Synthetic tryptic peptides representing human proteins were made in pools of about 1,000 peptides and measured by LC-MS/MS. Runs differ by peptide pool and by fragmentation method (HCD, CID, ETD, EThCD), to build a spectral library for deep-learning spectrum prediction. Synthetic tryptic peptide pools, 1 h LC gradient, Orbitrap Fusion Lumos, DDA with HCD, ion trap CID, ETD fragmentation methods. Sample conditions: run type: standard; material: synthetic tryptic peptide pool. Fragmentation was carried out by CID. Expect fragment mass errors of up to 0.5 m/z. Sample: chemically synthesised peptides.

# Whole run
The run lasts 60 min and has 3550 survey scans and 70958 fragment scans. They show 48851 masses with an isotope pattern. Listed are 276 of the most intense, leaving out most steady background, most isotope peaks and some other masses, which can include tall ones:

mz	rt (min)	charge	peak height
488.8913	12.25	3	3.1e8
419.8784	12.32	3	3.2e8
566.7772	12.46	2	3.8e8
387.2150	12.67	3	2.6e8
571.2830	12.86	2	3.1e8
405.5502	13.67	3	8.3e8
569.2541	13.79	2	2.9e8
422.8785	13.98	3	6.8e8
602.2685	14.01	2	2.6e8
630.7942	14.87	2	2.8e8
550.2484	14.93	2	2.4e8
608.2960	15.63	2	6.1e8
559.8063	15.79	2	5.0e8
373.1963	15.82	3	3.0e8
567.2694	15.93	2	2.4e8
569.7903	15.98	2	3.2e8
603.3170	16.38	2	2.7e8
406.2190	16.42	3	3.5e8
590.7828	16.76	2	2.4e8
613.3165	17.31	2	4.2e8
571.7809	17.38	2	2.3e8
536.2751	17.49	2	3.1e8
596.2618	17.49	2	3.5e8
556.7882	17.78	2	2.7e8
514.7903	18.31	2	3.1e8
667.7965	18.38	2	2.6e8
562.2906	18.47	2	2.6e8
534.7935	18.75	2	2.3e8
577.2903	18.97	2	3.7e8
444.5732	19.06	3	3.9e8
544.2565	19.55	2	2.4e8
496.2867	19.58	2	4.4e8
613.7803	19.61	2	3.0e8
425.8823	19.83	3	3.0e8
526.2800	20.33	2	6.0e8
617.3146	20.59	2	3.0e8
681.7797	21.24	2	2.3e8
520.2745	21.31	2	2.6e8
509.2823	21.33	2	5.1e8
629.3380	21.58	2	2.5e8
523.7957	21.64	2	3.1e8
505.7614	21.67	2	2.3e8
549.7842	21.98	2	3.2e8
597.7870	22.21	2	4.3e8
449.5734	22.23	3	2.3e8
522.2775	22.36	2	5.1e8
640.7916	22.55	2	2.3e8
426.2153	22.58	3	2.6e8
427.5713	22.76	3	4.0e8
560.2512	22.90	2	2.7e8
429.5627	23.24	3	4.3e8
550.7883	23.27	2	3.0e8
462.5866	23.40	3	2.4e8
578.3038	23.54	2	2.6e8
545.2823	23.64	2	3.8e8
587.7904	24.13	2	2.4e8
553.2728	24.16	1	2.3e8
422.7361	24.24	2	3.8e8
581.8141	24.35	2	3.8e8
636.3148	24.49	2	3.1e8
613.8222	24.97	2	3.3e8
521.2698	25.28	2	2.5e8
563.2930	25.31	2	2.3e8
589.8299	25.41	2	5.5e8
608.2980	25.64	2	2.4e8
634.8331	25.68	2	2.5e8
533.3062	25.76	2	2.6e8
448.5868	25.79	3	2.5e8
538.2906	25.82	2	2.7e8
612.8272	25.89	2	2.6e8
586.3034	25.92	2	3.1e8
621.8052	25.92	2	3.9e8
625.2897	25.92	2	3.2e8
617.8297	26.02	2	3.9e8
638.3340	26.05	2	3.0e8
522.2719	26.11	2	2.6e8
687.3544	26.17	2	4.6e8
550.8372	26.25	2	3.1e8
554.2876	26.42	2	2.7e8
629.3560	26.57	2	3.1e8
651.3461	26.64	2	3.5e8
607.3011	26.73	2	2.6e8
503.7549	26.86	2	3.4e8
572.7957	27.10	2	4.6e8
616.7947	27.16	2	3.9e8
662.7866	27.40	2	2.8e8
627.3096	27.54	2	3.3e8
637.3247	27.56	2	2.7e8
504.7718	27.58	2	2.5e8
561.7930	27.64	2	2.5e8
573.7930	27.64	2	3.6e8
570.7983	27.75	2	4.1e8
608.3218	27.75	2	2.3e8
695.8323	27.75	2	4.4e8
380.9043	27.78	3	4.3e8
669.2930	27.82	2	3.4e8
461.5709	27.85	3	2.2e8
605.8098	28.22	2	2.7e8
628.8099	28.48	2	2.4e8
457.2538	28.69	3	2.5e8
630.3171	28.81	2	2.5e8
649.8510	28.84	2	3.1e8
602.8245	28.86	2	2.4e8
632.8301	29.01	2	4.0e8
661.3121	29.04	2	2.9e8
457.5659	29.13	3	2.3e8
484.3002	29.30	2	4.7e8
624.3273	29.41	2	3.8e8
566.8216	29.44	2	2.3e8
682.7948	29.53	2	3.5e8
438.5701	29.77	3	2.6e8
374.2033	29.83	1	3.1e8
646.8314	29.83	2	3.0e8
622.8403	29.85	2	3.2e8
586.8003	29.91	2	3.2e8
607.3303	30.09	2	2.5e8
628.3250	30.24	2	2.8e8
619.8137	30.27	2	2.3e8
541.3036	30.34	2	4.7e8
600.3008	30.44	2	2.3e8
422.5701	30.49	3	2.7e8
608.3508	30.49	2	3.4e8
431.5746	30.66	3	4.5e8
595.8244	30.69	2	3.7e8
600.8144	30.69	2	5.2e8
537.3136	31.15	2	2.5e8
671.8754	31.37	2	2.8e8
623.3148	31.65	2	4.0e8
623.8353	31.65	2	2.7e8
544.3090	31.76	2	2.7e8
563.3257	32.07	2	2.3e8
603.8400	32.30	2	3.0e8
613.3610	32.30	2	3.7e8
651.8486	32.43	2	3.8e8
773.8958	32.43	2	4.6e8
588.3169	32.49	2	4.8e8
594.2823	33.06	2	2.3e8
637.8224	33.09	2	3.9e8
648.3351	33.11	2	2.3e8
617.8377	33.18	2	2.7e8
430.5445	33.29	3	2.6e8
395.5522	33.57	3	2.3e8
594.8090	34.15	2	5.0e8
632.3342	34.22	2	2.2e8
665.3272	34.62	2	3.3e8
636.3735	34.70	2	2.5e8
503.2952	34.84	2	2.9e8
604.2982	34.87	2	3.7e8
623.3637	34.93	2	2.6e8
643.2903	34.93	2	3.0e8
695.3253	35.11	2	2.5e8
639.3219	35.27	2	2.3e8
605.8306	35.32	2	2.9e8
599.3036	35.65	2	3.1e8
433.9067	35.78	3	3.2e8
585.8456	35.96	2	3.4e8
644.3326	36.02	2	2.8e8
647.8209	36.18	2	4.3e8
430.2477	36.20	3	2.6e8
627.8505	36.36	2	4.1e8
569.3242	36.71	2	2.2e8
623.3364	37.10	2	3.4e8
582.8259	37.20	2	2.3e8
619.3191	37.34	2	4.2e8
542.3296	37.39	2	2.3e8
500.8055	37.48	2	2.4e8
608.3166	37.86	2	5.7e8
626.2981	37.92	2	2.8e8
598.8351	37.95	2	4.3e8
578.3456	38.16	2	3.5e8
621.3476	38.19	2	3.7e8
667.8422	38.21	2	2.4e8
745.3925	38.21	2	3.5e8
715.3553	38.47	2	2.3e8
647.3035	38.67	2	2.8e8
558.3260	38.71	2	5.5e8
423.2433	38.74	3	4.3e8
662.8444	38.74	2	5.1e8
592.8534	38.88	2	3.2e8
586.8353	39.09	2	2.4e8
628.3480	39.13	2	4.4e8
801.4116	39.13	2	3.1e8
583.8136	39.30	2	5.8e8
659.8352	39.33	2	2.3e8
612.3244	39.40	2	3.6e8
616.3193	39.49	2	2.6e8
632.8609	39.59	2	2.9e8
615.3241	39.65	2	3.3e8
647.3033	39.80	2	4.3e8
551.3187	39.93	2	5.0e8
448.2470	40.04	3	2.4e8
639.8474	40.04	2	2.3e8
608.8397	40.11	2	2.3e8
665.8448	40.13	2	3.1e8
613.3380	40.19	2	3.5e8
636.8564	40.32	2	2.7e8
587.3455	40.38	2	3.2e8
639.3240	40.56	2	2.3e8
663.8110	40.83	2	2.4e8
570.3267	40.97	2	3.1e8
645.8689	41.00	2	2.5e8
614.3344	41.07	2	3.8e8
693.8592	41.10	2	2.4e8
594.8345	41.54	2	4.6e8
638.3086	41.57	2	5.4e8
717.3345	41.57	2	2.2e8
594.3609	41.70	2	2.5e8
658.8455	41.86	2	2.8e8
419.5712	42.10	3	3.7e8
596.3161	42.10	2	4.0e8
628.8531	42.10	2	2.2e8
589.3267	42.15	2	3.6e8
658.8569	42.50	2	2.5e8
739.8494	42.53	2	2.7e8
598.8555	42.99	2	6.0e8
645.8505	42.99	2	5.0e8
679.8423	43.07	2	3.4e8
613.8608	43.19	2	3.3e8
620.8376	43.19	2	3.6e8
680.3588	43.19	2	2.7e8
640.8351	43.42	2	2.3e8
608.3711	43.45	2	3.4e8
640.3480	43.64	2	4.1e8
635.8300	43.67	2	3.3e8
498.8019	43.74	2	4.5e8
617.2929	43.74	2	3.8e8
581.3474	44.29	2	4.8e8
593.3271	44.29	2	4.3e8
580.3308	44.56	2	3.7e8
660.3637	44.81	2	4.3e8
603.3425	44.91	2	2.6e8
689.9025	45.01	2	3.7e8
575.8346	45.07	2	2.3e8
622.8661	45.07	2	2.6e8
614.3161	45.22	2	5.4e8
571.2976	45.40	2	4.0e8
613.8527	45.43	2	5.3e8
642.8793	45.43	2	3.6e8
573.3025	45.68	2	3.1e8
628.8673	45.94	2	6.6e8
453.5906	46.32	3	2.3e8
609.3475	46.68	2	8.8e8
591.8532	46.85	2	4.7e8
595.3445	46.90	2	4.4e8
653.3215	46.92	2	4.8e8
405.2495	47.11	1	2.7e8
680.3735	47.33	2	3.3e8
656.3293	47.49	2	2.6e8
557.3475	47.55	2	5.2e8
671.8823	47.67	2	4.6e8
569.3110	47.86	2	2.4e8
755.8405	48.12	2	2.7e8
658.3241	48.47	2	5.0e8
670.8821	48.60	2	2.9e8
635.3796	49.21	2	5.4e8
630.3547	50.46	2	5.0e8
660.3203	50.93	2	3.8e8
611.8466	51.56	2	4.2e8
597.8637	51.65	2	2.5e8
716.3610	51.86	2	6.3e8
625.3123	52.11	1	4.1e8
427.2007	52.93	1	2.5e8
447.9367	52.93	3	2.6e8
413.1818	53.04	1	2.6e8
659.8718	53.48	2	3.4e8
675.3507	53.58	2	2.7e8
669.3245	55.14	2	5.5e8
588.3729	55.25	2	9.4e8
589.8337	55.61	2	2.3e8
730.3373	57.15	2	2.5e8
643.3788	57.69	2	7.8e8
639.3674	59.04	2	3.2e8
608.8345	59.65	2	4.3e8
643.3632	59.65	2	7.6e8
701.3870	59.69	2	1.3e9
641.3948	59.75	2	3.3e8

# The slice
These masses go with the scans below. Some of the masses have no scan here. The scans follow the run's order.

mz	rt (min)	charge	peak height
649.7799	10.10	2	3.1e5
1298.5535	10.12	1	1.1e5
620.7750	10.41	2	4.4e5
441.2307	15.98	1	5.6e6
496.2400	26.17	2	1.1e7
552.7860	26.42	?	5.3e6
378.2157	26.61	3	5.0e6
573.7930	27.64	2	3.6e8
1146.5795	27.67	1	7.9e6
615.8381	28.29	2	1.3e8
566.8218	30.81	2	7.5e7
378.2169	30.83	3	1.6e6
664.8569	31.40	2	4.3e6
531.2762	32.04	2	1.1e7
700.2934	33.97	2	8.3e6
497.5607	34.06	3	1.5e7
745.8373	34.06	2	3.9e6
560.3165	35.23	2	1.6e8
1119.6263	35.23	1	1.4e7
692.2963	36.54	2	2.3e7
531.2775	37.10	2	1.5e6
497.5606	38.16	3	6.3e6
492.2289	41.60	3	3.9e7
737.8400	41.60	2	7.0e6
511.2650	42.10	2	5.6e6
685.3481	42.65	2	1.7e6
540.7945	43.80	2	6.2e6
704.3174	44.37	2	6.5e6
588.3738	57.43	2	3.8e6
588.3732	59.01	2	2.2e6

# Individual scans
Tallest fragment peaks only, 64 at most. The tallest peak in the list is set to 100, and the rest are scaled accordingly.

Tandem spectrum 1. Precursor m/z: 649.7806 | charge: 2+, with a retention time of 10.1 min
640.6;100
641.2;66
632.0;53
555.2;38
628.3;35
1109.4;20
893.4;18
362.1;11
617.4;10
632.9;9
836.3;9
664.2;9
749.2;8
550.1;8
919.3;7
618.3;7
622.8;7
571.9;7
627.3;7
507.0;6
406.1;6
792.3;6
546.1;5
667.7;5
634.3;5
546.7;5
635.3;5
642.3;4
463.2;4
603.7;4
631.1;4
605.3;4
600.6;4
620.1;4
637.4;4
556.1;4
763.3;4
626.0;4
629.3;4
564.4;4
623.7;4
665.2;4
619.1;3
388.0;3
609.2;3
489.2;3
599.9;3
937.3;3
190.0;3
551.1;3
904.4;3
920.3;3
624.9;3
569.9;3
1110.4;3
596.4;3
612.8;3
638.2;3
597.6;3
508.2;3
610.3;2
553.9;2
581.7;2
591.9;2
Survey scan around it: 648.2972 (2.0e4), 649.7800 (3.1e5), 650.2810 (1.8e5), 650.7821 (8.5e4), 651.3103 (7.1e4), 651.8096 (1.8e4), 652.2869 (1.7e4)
Possible sequences: {"[+42.0106]-M[+15.9949]SETQNSTSQK": "secure"}
Labelled peaks: 362.1 y3 +SQK; 463.2 y4 +T; 550.1 y5 +S; 664.2 y6 +N; 792.3 y7 +Q; 893.4 y8 +T; 1109.4 y10 +SE; 555.2 y10^2; 190.0 b1 +[+42.0106]-M[+15.9949]; 406.1 b3 +SE; 507.0 b4 +T; 749.2 b6 +QN; 836.3 b7 +S; 937.3 b8 +T; 388.0 b3-H2O; 489.2 b4-H2O; 919.3 b8-H2O; 640.6 precursor-H2O^2; 508.2 b4 13C; 551.1 y5 13C; 665.2 y6 13C; 1110.4 y10 13C

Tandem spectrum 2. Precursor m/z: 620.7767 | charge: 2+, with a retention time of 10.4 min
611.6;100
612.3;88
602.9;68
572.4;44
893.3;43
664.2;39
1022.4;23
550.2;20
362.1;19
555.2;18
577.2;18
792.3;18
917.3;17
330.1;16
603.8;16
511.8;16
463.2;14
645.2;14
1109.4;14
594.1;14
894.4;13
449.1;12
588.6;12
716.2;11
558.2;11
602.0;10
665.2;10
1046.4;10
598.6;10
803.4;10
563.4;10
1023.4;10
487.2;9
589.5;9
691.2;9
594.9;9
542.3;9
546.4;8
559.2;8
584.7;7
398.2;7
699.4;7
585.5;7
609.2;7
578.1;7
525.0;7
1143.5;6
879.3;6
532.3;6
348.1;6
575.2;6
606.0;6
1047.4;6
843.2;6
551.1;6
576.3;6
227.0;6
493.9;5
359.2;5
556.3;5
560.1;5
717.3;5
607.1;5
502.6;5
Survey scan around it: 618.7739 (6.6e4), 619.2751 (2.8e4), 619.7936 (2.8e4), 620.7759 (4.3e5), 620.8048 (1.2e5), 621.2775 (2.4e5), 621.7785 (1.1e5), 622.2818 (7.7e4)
Compared with scan 1, the neutral mass is about 58.01 Da lighter. Recurring here: that scan's y3, y4, y5, y6, y7, y8, y10 and y10^2. Moved by the same mass: scan 1's b3 to 348.1, b4 to 449.1, b6 to 691.2, b8 to 879.3.
Possible sequences: {"MSETQNSTSQK": "secure"}
Labelled peaks: 362.1 y3 +SQK; 463.2 y4 +T; 550.2 y5 +S; 664.2 y6 +N; 792.3 y7 +Q; 893.3 y8 +T; 1022.4 y9 +E; 511.8 y9^2; 1109.4 y10 +S; 555.2 y10^2; 348.1 b3 +MSE; 449.1 b4 +T; 577.2 b5 +Q; 691.2 b6 +N; 879.3 b8 +ST; 532.3 y5-H2O; 330.1 b3-H2O; 611.6 precursor-H2O^2; 551.1 y5 13C; 578.1 b5 13C; 665.2 y6 13C; 894.4 y8 13C; 1023.4 y9 13C

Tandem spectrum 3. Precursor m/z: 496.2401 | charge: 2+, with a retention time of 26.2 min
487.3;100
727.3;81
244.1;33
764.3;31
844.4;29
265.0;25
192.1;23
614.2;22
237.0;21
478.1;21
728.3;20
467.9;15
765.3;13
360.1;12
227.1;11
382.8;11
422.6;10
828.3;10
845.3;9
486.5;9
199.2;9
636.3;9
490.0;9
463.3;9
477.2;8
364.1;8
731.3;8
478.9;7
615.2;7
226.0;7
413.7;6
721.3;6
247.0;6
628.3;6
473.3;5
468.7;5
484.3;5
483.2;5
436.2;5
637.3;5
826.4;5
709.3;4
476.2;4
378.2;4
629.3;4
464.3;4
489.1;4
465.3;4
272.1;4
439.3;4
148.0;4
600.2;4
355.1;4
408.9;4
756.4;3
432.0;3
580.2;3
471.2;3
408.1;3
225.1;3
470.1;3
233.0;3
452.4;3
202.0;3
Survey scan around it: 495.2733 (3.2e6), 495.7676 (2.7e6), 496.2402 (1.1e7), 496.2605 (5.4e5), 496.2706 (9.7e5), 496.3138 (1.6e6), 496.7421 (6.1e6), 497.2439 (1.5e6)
Possible sequences: {"YTLIHSEE": "secure"}
Labelled peaks: 148.0 y1 +E; 364.1 y3 +SE; 614.2 y5 +IH; 727.3 y6 +L; 828.3 y7 +T; 265.0 b2 +YT; 378.2 b3 +L; 628.3 b5 +IH; 844.4 b7 +SE; 422.6 b7^2; 483.2 y4-H2O; 709.3 y6-H2O; 247.0 b2-H2O; 360.1 b3-H2O; 473.3 b4-H2O; 826.4 b7-H2O; 237.0 a2; 487.3 precursor-H2O^2; 615.2 y5 13C; 728.3 y6 13C; 845.3 b7 13C

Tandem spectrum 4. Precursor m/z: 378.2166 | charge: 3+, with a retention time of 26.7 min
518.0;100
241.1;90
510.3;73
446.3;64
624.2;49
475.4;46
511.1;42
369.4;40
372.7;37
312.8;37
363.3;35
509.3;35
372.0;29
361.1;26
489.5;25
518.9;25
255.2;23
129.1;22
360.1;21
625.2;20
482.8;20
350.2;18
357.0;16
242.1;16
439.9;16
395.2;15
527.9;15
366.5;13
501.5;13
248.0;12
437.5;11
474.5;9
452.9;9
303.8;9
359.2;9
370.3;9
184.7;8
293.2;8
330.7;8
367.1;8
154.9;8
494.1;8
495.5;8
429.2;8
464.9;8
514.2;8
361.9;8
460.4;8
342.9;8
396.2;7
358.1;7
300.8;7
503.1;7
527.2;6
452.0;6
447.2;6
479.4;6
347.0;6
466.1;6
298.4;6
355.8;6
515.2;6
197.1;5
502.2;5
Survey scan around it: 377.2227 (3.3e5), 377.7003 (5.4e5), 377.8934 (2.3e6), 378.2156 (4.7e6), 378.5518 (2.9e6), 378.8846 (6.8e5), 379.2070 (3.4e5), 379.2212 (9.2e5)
Possible sequences: {"KGLPIDNFTK": "secure"}
Labelled peaks: 248.0 y2 +TK; 395.2 y3 +F; 369.4 y6^2 +IDN; 474.5 y8^2 +LP; 129.1 y1-H2O; 255.2 b5^2 or y4^2; 312.8 y5^2 or b6^2; 494.1 b9^2 or y9-H2O^2; 509.3 y4 or b5; 624.2 y5 or b6

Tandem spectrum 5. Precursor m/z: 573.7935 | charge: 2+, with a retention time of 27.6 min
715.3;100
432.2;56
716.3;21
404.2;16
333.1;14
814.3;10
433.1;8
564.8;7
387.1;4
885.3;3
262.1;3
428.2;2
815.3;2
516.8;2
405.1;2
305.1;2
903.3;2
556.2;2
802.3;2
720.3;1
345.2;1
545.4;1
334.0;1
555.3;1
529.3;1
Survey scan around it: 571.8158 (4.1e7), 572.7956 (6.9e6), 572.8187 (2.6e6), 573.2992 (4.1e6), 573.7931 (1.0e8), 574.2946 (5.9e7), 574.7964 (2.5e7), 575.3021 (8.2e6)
Possible sequences: {"GGFAVPSGETPK": "secure"}
Labelled peaks: 345.2 y3 +TPK; 715.3 y7; 814.3 y8 +V; 516.8 y10^2 +FA; 262.1 b3 +GGF; 333.1 b4 +A; 432.2 b5 +V; 529.3 b6 +P; 802.3 b9 +SGE; 305.1 a4; 404.2 a5; 564.8 precursor-H2O^2; 433.1 b5 13C; 716.3 y7 13C; 815.3 y8 13C

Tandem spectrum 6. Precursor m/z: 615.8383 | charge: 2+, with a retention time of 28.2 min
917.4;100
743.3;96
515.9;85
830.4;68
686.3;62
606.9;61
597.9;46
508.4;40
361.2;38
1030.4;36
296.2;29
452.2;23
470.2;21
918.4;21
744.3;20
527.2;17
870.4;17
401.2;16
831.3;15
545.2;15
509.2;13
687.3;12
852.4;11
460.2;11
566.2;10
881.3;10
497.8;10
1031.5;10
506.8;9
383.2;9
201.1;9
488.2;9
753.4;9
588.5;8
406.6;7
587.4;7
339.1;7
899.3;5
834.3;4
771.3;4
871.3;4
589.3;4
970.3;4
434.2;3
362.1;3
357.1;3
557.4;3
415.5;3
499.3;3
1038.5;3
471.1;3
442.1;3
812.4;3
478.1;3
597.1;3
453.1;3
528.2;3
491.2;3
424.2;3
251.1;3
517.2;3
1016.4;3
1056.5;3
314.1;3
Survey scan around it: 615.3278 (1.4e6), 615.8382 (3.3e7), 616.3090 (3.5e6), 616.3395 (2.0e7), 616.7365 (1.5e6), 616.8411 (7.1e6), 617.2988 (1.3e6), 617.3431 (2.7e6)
Possible sequences: {"VTISSGPEVSVR": "secure"}
Labelled peaks: 361.2 y3 +SVR; 460.2 y4 +V; 589.3 y5 +E; 686.3 y6 +P; 743.3 y7 +G; 830.4 y8 +S; 917.4 y9 +S; 1030.4 y10 +I; 515.9 y10^2; 566.2 y11^2 +T; 201.1 b2 +VT; 314.1 b3 +I; 401.2 b4 +S; 488.2 b5 +S; 545.2 b6 +G; 771.3 b8 +PE; 870.4 b9 +V; 1056.5 b11 +SV; 442.1 y4-H2O; 812.4 y8-H2O; 899.3 y9-H2O; 506.8 y10-H2O^2; 296.2 b3-H2O; 383.2 b4-H2O; 470.2 b5-H2O; 527.2 b6-H2O; 753.4 b8-H2O; 852.4 b9-H2O; 1038.5 b11-H2O; 517.2 a6; 606.9 precursor-H2O^2; 362.1 y3 13C; 471.1 b5-H2O 13C; 528.2 b6-H2O 13C; 687.3 y6 13C; 744.3 y7 13C; 831.3 y8 13C; 871.3 b9 13C; 918.4 y9 13C; 1031.5 y10 13C

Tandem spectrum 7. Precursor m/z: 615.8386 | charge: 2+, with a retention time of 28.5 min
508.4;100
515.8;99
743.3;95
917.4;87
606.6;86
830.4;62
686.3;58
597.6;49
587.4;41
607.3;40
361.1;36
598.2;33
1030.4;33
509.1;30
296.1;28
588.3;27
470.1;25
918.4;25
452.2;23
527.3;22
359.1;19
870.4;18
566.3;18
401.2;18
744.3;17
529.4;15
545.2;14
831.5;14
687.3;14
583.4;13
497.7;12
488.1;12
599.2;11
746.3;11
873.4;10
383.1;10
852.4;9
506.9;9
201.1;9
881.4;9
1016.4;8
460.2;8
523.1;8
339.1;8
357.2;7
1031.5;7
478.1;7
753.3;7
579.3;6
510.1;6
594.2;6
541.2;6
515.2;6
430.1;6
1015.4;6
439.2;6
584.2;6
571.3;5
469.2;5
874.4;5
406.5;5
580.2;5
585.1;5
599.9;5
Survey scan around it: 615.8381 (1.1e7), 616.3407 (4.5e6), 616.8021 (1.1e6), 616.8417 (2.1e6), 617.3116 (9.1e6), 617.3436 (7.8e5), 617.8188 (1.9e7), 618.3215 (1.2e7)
The same precursor as scan 6 and at about the same time. Recurring here: that scan's y4, y6, y7, y8, y9, y10, y10^2 and y11^2.
Possible sequences: {"VTISSGPEVSVR": "secure"}
Labelled peaks: 361.1 y3 +SVR; 460.2 y4 +V; 686.3 y6 +PE; 743.3 y7 +G; 830.4 y8 +S; 917.4 y9 +S; 1030.4 y10 +I; 515.8 y10^2; 566.3 y11^2 +T; 201.1 b2 +VT; 401.2 b4 +IS; 488.1 b5 +S; 545.2 b6 +G; 870.4 b9 +PEV; 571.3 y5-H2O; 296.1 b3-H2O; 383.1 b4-H2O; 470.1 b5-H2O; 527.3 b6-H2O; 753.3 b8-H2O; 852.4 b9-H2O; 606.6 precursor-H2O^2; 687.3 y6 13C; 744.3 y7 13C; 831.5 y8 13C; 918.4 y9 13C; 1031.5 y10 13C

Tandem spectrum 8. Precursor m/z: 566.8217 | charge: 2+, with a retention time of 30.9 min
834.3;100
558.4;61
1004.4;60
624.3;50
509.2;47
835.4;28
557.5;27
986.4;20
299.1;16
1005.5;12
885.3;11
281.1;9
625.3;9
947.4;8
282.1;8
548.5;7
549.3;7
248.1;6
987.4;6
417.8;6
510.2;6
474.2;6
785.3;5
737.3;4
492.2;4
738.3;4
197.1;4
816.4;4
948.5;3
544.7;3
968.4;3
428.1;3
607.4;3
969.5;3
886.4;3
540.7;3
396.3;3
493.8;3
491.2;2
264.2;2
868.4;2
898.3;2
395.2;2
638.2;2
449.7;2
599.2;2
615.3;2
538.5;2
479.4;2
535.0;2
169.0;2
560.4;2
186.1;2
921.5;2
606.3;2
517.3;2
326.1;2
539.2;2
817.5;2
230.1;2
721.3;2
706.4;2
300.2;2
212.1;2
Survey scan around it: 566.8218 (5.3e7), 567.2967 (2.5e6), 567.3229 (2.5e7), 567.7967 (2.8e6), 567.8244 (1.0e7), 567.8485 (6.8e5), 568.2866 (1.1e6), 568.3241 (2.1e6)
Same neutral mass as scan 4, at another charge, but 4 min later. Recurring here: scan 4's y2, y3 and y8^2.
Possible sequences: {"KGLPIDNFTK": "secure"}
Labelled peaks: 248.1 y2 +TK; 395.2 y3 +F; 737.3 y6 +IDN; 834.3 y7 +P; 417.8 y7^2; 947.4 y8 +L; 474.2 y8^2; 1004.4 y9 +G; 299.1 b3 +KGL; 396.3 b4 +P; 738.3 b7 +IDN; 885.3 b8 +F; 986.4 b9 +T; 816.4 y7-H2O; 169.0 b2-NH3; 281.1 b3-H2O; 721.3 b7-NH3; 868.4 b8-NH3; 968.4 b9-H2O; 509.2 y4 or b5; 624.3 y5 or b6; 557.5 precursor-H2O^2; 817.5 y7-H2O 13C; 835.4 y7 13C; 886.4 b8 13C; 948.5 y8 13C; 1005.5 y9 13C

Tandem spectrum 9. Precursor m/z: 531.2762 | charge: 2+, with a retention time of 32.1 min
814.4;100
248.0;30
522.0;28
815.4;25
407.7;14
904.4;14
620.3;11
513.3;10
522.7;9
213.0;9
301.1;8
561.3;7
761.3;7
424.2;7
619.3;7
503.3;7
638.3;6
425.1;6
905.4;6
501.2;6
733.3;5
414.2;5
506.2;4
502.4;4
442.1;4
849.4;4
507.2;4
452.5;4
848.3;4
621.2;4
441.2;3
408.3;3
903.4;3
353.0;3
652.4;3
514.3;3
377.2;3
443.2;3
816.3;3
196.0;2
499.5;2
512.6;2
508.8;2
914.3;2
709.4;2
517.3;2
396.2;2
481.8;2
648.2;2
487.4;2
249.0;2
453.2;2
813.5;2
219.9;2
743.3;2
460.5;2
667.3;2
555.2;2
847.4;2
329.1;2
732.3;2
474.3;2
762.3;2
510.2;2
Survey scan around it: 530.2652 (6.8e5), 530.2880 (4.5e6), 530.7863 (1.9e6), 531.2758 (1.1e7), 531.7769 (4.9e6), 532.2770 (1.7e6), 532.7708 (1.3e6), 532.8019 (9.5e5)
Possible sequences: {"SC[+57.0215]PGVFLPGK": "secure"}
Labelled peaks: 301.1 y3 +PGK; 414.2 y4 +L; 561.3 y5 +F; 814.4 y8 +PGV; 407.7 y8^2; 248.0 b2 +SC[+57.0215]; 501.2 b5 +PGV; 648.2 b6 +F; 761.3 b7 +L; 396.2 y4-H2O; 743.3 b7-H2O; 620.3 a6; 733.3 a7; 522.0 precursor-H2O^2; 762.3 b7 13C; 815.4 y8 13C

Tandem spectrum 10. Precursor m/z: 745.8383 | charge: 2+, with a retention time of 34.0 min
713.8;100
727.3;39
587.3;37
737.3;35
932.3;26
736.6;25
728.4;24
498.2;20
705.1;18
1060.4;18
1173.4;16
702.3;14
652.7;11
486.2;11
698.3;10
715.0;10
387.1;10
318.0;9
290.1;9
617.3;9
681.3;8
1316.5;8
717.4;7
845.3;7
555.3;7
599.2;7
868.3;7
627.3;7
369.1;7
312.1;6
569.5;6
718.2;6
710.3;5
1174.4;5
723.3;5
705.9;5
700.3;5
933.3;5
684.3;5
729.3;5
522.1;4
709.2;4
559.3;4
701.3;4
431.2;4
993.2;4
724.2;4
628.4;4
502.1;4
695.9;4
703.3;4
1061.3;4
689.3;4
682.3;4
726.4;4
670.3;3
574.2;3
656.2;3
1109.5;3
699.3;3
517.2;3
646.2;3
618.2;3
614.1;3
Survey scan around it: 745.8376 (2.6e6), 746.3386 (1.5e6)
Possible sequences: {"WMLQSM[+15.9949]AEWHR": "secure"}
Labelled peaks: 312.1 y2 +HR; 498.2 y3 +W; 627.3 y4 +E; 698.3 y5 +A; 845.3 y6 +M[+15.9949]; 932.3 y7 +S; 1060.4 y8 +Q; 1173.4 y9 +L; 587.3 y9^2; 652.7 y10^2 +M; 318.0 b2 +WM; 431.2 b3 +L; 559.3 b4 +Q; 646.2 b5 +S; 993.2 b8 +M[+15.9949]AE; 1316.5 b10 +WH; 681.3 y5-NH3; 290.1 a2; 736.6 precursor-H2O^2; 682.3 y5-NH3 13C; 699.3 y5 13C; 933.3 y7 13C; 1061.3 y8 13C; 1174.4 y9 13C

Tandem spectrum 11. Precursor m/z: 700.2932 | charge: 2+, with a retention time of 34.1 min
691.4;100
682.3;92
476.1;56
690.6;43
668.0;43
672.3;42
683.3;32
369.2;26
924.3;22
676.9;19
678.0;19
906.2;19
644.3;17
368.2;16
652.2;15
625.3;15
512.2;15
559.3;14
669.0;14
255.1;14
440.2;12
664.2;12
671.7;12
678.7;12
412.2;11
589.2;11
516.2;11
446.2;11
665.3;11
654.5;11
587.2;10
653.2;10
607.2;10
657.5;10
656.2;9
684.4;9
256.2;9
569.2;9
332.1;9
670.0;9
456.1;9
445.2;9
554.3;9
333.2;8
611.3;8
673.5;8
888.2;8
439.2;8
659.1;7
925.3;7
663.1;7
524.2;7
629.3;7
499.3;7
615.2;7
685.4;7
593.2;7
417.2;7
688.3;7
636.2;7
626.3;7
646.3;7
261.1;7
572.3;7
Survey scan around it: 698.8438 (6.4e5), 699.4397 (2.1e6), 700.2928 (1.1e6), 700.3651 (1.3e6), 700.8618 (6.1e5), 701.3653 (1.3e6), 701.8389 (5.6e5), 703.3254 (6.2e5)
Possible sequences: {"M[+15.9949]DC[+57.0215]TWTLPGM[+15.9949]R": "probable"}
Labelled peaks: 476.1 y4; 589.2 y5 +L; 569.2 y9^2; 524.2 b4; 924.3 b7 +WTL; 572.3 y5-NH3; 906.2 b7-H2O; 691.4 precursor-H2O^2; 925.3 b7 13C

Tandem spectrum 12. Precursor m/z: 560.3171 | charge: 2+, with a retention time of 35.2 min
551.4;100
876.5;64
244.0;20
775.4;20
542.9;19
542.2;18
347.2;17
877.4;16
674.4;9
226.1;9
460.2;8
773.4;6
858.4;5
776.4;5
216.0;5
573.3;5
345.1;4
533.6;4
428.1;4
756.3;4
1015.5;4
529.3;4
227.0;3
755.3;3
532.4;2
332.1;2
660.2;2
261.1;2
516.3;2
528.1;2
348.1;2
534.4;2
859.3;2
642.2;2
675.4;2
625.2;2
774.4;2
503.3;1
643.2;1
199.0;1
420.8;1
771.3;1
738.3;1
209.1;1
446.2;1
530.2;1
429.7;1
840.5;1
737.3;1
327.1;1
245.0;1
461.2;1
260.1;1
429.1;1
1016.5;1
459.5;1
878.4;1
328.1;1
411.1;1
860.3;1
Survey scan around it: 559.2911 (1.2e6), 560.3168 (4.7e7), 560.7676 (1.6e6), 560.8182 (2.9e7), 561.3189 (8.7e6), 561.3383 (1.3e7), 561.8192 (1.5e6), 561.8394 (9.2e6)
Possible sequences: {"NETTTLISLK": "secure"}
Labelled peaks: 347.2 y3 +SLK; 460.2 y4 +I; 573.3 y5 +L; 674.4 y6 +T; 775.4 y7 +T; 876.5 y8 +T; 244.0 b2 +NE; 345.1 b3 +T; 660.2 b6 +TTL; 773.4 b7 +I; 858.4 y8-H2O; 226.1 b2-H2O; 428.1 b4-H2O; 529.3 b5-H2O; 755.3 b7-H2O; 756.3 b7-NH3; 216.0 a2; 551.4 precursor-H2O^2; 461.2 y4 13C; 675.4 y6 13C; 774.4 b7 13C; 776.4 y7 13C; 859.3 y8-H2O 13C; 877.4 y8 13C

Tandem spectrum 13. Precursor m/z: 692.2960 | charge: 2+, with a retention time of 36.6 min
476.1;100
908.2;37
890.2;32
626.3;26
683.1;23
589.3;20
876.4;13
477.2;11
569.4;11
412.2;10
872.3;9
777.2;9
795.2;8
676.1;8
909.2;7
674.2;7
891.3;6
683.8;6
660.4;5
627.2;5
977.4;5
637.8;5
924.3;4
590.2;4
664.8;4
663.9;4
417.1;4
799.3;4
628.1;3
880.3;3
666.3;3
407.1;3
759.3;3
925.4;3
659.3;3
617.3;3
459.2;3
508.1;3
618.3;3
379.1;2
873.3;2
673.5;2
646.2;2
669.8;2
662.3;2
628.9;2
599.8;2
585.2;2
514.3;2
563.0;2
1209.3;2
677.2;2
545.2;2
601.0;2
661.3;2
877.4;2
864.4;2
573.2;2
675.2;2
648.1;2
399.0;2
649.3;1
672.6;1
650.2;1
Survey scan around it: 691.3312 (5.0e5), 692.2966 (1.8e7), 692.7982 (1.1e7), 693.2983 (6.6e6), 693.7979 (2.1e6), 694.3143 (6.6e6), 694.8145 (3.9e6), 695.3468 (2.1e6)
Against scan 11, the neutral mass is about 15.99 Da lighter. Shared peaks include that scan's y4, y5 and y9^2. Shifted by that mass: that scan's b4 to 508.1, b7 to 908.2.
Possible sequences: {"MDC[+57.0215]TWTLPGM[+15.9949]R": "secure"}
Labelled peaks: 476.1 y4; 589.3 y5 +L; 876.4 y7 +WT; 977.4 y8 +T; 569.4 y9^2 +C[+57.0215]; 407.1 b3 +MDC[+57.0215]; 508.1 b4 +T; 795.2 b6 +WT; 908.2 b7 +L; 459.2 y4-NH3; 676.1 b5-H2O; 777.2 b6-H2O; 890.2 b7-H2O; 666.3 a5; 683.1 precursor-H2O^2; 477.2 y4 13C; 590.2 y5 13C; 677.2 b5-H2O 13C; 877.4 y7 13C; 891.3 b7-H2O 13C; 909.2 b7 13C

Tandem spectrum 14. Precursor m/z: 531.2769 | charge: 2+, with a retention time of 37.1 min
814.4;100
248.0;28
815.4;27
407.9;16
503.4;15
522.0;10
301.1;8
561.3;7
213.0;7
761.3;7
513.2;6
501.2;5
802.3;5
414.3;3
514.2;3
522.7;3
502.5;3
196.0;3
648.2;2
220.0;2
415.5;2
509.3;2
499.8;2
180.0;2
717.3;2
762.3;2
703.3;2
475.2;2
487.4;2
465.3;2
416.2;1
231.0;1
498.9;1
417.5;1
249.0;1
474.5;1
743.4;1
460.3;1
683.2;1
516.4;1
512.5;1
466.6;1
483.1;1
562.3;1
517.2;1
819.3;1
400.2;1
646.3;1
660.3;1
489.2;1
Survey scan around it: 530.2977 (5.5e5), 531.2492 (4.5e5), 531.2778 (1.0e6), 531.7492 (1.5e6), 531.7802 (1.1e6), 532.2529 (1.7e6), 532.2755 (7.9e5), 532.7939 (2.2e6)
The same precursor as scan 9, but 5 min later. Shared peaks include scan 9's b5, b6, b7, y3, y4, y5, y8 and y8^2.
Possible sequences: {"SC[+57.0215]PGVFLPGK": "secure"}
Labelled peaks: 301.1 y3 +PGK; 414.3 y4 +L; 561.3 y5 +F; 814.4 y8 +PGV; 407.9 y8^2; 248.0 b2 +SC[+57.0215]; 501.2 b5 +PGV; 648.2 b6 +F; 761.3 b7 +L; 522.0 precursor-H2O^2; 562.3 y5 13C; 762.3 b7 13C; 815.4 y8 13C

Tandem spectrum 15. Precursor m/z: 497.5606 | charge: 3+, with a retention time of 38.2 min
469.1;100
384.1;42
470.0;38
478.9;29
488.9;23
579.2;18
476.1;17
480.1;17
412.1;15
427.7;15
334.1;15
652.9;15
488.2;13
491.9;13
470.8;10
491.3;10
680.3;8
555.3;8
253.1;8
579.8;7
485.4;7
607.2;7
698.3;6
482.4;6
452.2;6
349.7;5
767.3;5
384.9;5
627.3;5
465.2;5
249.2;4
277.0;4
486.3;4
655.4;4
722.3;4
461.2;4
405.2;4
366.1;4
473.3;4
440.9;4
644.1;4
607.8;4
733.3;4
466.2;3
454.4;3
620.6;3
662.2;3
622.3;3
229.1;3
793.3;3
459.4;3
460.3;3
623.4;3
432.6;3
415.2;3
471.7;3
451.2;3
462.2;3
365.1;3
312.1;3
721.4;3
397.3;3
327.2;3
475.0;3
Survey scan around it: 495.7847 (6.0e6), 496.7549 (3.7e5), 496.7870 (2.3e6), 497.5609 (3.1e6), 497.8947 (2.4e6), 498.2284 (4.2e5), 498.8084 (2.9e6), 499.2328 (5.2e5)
The same neutral mass as scan 10, in a different charge state, but 4 min later. A modification may sit on another residue here, which would move the fragments between the two sites. The peaks in common include that scan's y4, y5 and y10^2.
Possible sequences: {"WM[+15.9949]LQSMAEWHR": "probable"}
Labelled peaks: 627.3 y4; 698.3 y5 +A; 579.2 y9^2; 652.9 y10^2 +M[+15.9949]; 334.1 b2 +WM[+15.9949]; 793.3 b6; 680.3 y5-H2O; 488.2 b8-H2O^2; 491.9 precursor-H2O^3

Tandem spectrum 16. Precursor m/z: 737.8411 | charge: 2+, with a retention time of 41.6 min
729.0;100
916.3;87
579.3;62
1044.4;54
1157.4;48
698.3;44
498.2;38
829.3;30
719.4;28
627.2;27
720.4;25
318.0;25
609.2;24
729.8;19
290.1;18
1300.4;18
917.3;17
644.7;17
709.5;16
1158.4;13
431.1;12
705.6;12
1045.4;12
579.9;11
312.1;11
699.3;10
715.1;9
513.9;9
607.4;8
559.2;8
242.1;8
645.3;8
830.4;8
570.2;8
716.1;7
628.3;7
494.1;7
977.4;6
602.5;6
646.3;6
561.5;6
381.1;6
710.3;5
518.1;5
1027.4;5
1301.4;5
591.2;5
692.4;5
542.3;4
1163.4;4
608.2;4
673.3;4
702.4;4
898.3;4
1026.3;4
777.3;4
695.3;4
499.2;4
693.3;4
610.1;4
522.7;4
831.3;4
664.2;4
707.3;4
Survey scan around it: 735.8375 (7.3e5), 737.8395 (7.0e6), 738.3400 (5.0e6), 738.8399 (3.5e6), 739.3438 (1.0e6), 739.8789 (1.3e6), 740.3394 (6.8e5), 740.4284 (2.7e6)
Relative to scan 15, the neutral mass is about 15.99 Da lighter. Recurring here: scan 15's y4, y5 and y9^2. Shifted by that mass, divided by the ion's charge: that scan's b2 to 318.0, b6 to 777.3, y10^2 to 644.7.
Possible sequences: {"WMLQSMAEWHR": "secure"}
Labelled peaks: 312.1 y2 +HR; 498.2 y3 +W; 627.2 y4 +E; 698.3 y5 +A; 829.3 y6 +M; 916.3 y7 +S; 1044.4 y8 +Q; 522.7 y8^2; 1157.4 y9 +L; 579.3 y9^2; 644.7 y10^2 +M; 318.0 b2 +WM; 431.1 b3 +L; 559.2 b4 +Q; 777.3 b6 +SM; 977.4 b8 +AE; 1163.4 b9 +W; 1300.4 b10 +H; 609.2 y4-H2O; 898.3 y7-H2O; 1026.3 y8-H2O; 1027.4 y8-NH3; 513.9 y8-H2O^2; 542.3 b4-NH3; 290.1 a2; 729.0 precursor-H2O^2; 499.2 y3 13C; 699.3 y5 13C; 917.3 y7 13C; 1045.4 y8 13C; 1158.4 y9 13C; 1301.4 b10 13C

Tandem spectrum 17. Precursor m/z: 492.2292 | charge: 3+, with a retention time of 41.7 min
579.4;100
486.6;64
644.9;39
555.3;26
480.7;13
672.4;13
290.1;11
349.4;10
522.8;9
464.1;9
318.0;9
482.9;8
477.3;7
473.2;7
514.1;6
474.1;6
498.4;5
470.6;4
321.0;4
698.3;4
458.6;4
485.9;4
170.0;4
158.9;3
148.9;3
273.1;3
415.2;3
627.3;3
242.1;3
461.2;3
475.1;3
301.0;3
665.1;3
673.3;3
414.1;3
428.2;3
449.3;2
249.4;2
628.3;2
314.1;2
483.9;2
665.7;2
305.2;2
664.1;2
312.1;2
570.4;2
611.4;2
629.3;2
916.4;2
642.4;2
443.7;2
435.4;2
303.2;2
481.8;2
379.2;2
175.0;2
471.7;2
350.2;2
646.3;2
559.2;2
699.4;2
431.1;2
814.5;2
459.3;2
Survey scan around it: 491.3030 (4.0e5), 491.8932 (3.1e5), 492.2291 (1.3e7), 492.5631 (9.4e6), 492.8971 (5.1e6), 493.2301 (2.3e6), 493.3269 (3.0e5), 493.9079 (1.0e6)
Same neutral mass as scan 16, at another charge and at about the same time. Recurring here: that scan's y2, y3, y4, y5, y7, y8^2, y9^2 and y10^2.
Possible sequences: {"WMLQSMAEWHR": "secure"}
Labelled peaks: 312.1 y2 +HR; 498.4 y3 +W; 627.3 y4 +E; 698.3 y5 +A; 415.2 y6^2 +M; 916.4 y7 +S; 458.6 y7^2; 522.8 y8^2 +Q; 579.4 y9^2 +L; 644.9 y10^2 +M; 318.0 b2 +WM; 646.3 b5 +LQS; 290.1 a2; 480.7 b8-H2O^2 or b8-NH3^2; 486.6 precursor-H2O^3; 699.4 y5 13C

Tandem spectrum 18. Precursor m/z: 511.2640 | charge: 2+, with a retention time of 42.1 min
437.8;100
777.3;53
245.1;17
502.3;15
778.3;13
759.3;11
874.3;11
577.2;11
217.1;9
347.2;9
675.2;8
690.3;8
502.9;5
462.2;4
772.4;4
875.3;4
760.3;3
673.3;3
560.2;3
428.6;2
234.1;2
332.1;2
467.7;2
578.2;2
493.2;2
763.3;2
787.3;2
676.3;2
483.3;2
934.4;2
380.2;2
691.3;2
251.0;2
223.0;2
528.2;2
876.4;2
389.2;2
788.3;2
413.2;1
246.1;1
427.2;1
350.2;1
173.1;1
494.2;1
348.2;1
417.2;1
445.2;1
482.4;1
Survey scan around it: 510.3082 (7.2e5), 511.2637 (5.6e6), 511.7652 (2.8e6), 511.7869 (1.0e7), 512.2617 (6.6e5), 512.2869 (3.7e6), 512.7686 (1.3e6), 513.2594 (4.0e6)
Possible sequences: {"FPSLDDISK": "secure"}
Labelled peaks: 234.1 y2 +SK; 347.2 y3 +I; 462.2 y4 +D; 577.2 y5 +D; 690.3 y6 +L; 777.3 y7 +S; 874.3 y8 +P; 437.8 y8^2; 245.1 b2 +FP; 332.1 b3 +S; 675.2 b6 +LDD; 875.3 b8 +IS; 673.3 y6-NH3; 759.3 y7-H2O; 217.1 a2 or y2-NH3; 502.3 precursor-H2O^2; 578.2 y5 13C; 676.3 b6 13C; 691.3 y6 13C; 778.3 y7 13C; 876.4 b8 13C

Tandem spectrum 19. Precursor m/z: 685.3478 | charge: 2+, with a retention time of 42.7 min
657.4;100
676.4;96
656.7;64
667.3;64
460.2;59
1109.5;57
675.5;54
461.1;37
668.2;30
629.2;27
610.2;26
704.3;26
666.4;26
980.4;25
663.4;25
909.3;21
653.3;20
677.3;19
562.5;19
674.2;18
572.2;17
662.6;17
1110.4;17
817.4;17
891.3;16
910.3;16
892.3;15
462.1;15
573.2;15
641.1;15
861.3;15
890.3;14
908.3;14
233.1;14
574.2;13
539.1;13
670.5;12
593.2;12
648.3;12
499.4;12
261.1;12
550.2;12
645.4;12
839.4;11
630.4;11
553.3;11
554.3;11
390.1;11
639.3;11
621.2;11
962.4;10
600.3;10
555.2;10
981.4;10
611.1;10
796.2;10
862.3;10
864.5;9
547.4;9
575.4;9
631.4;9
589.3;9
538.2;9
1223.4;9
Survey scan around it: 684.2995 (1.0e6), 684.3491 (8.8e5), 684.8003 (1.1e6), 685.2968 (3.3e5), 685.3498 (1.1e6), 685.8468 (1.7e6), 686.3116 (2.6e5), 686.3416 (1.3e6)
Possible sequences: {"FIEYIDEALEK": "secure"}
Labelled peaks: 460.2 y4; 589.3 y5 +E; 704.3 y6 +D; 817.4 y7 +I; 980.4 y8 +Y; 1109.5 y9 +E; 261.1 b2 +FI; 390.1 b3 +E; 553.3 b4 +Y; 666.4 b5 +I; 1223.4 b10; 572.2 y5-NH3; 962.4 y8-H2O; 648.3 b5-H2O; 233.1 a2; 676.4 precursor-H2O^2; 1110.4 y9 13C

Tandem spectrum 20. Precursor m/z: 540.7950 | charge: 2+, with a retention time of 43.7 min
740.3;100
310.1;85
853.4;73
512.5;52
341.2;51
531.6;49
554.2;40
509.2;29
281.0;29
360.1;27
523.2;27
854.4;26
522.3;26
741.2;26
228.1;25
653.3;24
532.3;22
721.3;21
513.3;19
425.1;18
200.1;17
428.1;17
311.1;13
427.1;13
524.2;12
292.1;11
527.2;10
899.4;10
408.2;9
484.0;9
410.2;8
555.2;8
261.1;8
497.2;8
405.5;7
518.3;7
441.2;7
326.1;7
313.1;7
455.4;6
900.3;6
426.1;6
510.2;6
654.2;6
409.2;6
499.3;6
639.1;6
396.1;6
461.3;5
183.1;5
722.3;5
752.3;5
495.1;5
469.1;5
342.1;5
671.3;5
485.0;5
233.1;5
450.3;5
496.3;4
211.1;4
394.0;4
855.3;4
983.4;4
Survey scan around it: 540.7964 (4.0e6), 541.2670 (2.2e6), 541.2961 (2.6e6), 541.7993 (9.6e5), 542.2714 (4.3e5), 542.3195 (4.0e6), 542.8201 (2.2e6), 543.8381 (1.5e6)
Possible sequences: {"NLLSVGHPPF": "secure"}
Labelled peaks: 360.1 y3 +PPF; 497.2 y4 +H; 554.2 y5 +G; 653.3 y6 +V; 740.3 y7 +S; 853.4 y8 +L; 427.1 y8^2; 484.0 y9^2 +L; 228.1 b2 +NL; 341.2 b3 +L; 428.1 b4 +S; 527.2 b5 +V; 721.3 b7 +GH; 211.1 b2-NH3; 410.2 b4-H2O; 509.2 b5-H2O; 200.1 a2; 313.1 a3; 499.3 a5; 531.6 precursor-H2O^2; 555.2 y5 13C; 654.2 y6 13C; 741.2 y7 13C; 854.4 y8 13C

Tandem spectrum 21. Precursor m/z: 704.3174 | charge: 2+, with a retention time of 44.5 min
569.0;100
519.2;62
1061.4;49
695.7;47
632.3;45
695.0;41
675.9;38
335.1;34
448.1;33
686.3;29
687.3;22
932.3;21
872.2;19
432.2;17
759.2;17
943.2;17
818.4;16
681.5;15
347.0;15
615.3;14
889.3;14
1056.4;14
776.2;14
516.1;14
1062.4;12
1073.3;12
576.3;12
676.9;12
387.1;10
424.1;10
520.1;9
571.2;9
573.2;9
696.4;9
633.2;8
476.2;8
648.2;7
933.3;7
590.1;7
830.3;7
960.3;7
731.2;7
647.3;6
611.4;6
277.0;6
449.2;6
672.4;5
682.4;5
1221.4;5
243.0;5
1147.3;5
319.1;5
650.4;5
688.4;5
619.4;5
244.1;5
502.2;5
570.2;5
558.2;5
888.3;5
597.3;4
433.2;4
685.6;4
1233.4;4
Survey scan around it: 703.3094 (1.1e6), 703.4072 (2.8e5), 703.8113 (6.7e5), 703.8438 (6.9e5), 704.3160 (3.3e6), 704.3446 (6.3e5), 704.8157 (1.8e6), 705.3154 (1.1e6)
Possible sequences: {"C[+57.0215]WENWLAIC[+57.0215]R": "secure"}
Labelled peaks: 335.1 y2 +C[+57.0215]R; 519.2 y4 +AI; 632.3 y5 +L; 818.4 y6 +W; 932.3 y7 +N; 1061.4 y8 +E; 347.0 b2 +C[+57.0215]W; 476.2 b3 +E; 590.1 b4 +N; 776.2 b5 +W; 889.3 b6 +L; 960.3 b7 +A; 1073.3 b8 +I; 1233.4 b9 +C[+57.0215]; 502.2 y4-NH3; 573.2 b4-NH3; 759.2 b5-NH3; 872.2 b6-NH3; 943.2 b7-NH3; 1056.4 b8-NH3; 319.1 a2; 448.1 y3 or a3; 615.3 y5-NH3 or y9-H2O^2; 695.7 precursor-H2O^2; 520.1 y4 13C; 633.2 y5 13C; 933.3 y7 13C; 1062.4 y8 13C

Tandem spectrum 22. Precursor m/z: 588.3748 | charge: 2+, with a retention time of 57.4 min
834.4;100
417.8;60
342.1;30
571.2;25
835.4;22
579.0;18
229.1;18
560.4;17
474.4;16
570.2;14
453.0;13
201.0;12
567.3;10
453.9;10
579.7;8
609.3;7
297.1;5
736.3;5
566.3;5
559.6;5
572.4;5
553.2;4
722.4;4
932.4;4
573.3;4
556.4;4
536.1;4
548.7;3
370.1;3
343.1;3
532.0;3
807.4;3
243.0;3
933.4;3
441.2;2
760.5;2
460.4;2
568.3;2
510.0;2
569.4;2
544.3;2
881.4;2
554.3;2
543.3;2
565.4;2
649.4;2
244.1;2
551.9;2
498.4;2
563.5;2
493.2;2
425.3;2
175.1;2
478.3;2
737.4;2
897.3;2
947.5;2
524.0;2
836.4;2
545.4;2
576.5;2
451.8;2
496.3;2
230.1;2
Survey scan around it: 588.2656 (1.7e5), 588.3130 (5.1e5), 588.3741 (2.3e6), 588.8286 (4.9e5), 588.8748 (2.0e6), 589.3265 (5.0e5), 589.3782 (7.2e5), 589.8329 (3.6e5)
Possible sequences: {"DLLPGILPLPK": "secure"}
Labelled peaks: 567.3 y5; 834.4 y8 +PGI; 417.8 y8^2; 474.4 y9^2 +L; 229.1 b2 +DL; 342.1 b3 +L; 609.3 b6 +PGI; 722.4 b7 +L; 932.4 b9 +PL; 201.0 a2; 568.3 y5 13C; 835.4 y8 13C; 933.4 b9 13C

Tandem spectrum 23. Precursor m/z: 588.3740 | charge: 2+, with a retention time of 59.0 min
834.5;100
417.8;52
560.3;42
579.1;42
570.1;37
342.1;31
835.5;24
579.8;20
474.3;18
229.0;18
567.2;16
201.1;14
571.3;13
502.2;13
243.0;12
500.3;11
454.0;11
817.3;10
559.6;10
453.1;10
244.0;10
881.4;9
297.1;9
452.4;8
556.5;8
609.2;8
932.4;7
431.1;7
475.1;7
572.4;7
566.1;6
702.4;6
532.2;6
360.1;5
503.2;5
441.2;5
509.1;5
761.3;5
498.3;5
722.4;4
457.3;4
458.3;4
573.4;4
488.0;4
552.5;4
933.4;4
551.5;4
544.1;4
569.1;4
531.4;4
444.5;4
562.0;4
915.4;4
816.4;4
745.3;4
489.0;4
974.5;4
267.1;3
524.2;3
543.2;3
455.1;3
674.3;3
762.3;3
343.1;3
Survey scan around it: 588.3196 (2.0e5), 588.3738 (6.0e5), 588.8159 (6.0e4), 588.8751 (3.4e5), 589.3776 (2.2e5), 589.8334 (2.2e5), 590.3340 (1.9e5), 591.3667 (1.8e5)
The same precursor as scan 22, but 2 min later. Recurring here: scan 22's b3, b6, b7, b9, y5, y8, y8^2 and y9^2.
Possible sequences: {"DLLPGILPLPK": "secure"}
Labelled peaks: 244.0 y2 +PK; 567.2 y5 +LPL; 834.5 y8 +PGI; 417.8 y8^2; 474.3 y9^2 +L; 229.0 b2 +DL; 342.1 b3 +L; 609.2 b6 +PGI; 722.4 b7 +L; 932.4 b9 +PL; 817.3 y8-NH3; 201.1 a2; 579.1 precursor-H2O^2; 835.5 y8 13C; 933.4 b9 13C

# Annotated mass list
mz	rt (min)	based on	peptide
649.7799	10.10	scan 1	[+42.0106]-M[+15.9949]SETQNSTSQK
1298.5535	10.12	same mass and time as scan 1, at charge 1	[+42.0106]-M[+15.9949]SETQNSTSQK
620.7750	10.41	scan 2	MSETQNSTSQK
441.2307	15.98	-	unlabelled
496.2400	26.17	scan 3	YTLIHSEE
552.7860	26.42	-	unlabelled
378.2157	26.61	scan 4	KGLPIDNFTK
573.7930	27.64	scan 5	GGFAVPSGETPK
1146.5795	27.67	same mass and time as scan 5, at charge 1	GGFAVPSGETPK
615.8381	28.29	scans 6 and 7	VTISSGPEVSVR
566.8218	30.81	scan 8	KGLPIDNFTK
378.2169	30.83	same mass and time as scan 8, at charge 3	KGLPIDNFTK
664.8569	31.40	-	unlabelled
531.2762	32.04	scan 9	SC[+57.0215]PGVFLPGK
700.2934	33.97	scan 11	M[+15.9949]DC[+57.0215]TWTLPGM[+15.9949]R
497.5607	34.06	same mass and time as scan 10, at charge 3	WMLQSM[+15.9949]AEWHR
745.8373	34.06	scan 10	WMLQSM[+15.9949]AEWHR
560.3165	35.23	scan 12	NETTTLISLK
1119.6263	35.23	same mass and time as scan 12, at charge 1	NETTTLISLK
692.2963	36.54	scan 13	MDC[+57.0215]TWTLPGM[+15.9949]R
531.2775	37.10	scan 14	SC[+57.0215]PGVFLPGK
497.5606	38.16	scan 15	WM[+15.9949]LQSMAEWHR
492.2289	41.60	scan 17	WMLQSMAEWHR
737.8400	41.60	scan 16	WMLQSMAEWHR
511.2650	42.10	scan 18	FPSLDDISK
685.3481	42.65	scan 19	FIEYIDEALEK
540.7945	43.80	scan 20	NLLSVGHPPF
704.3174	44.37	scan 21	C[+57.0215]WENWLAIC[+57.0215]R
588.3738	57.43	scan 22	DLLPGILPLPK
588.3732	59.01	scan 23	DLLPGILPLPK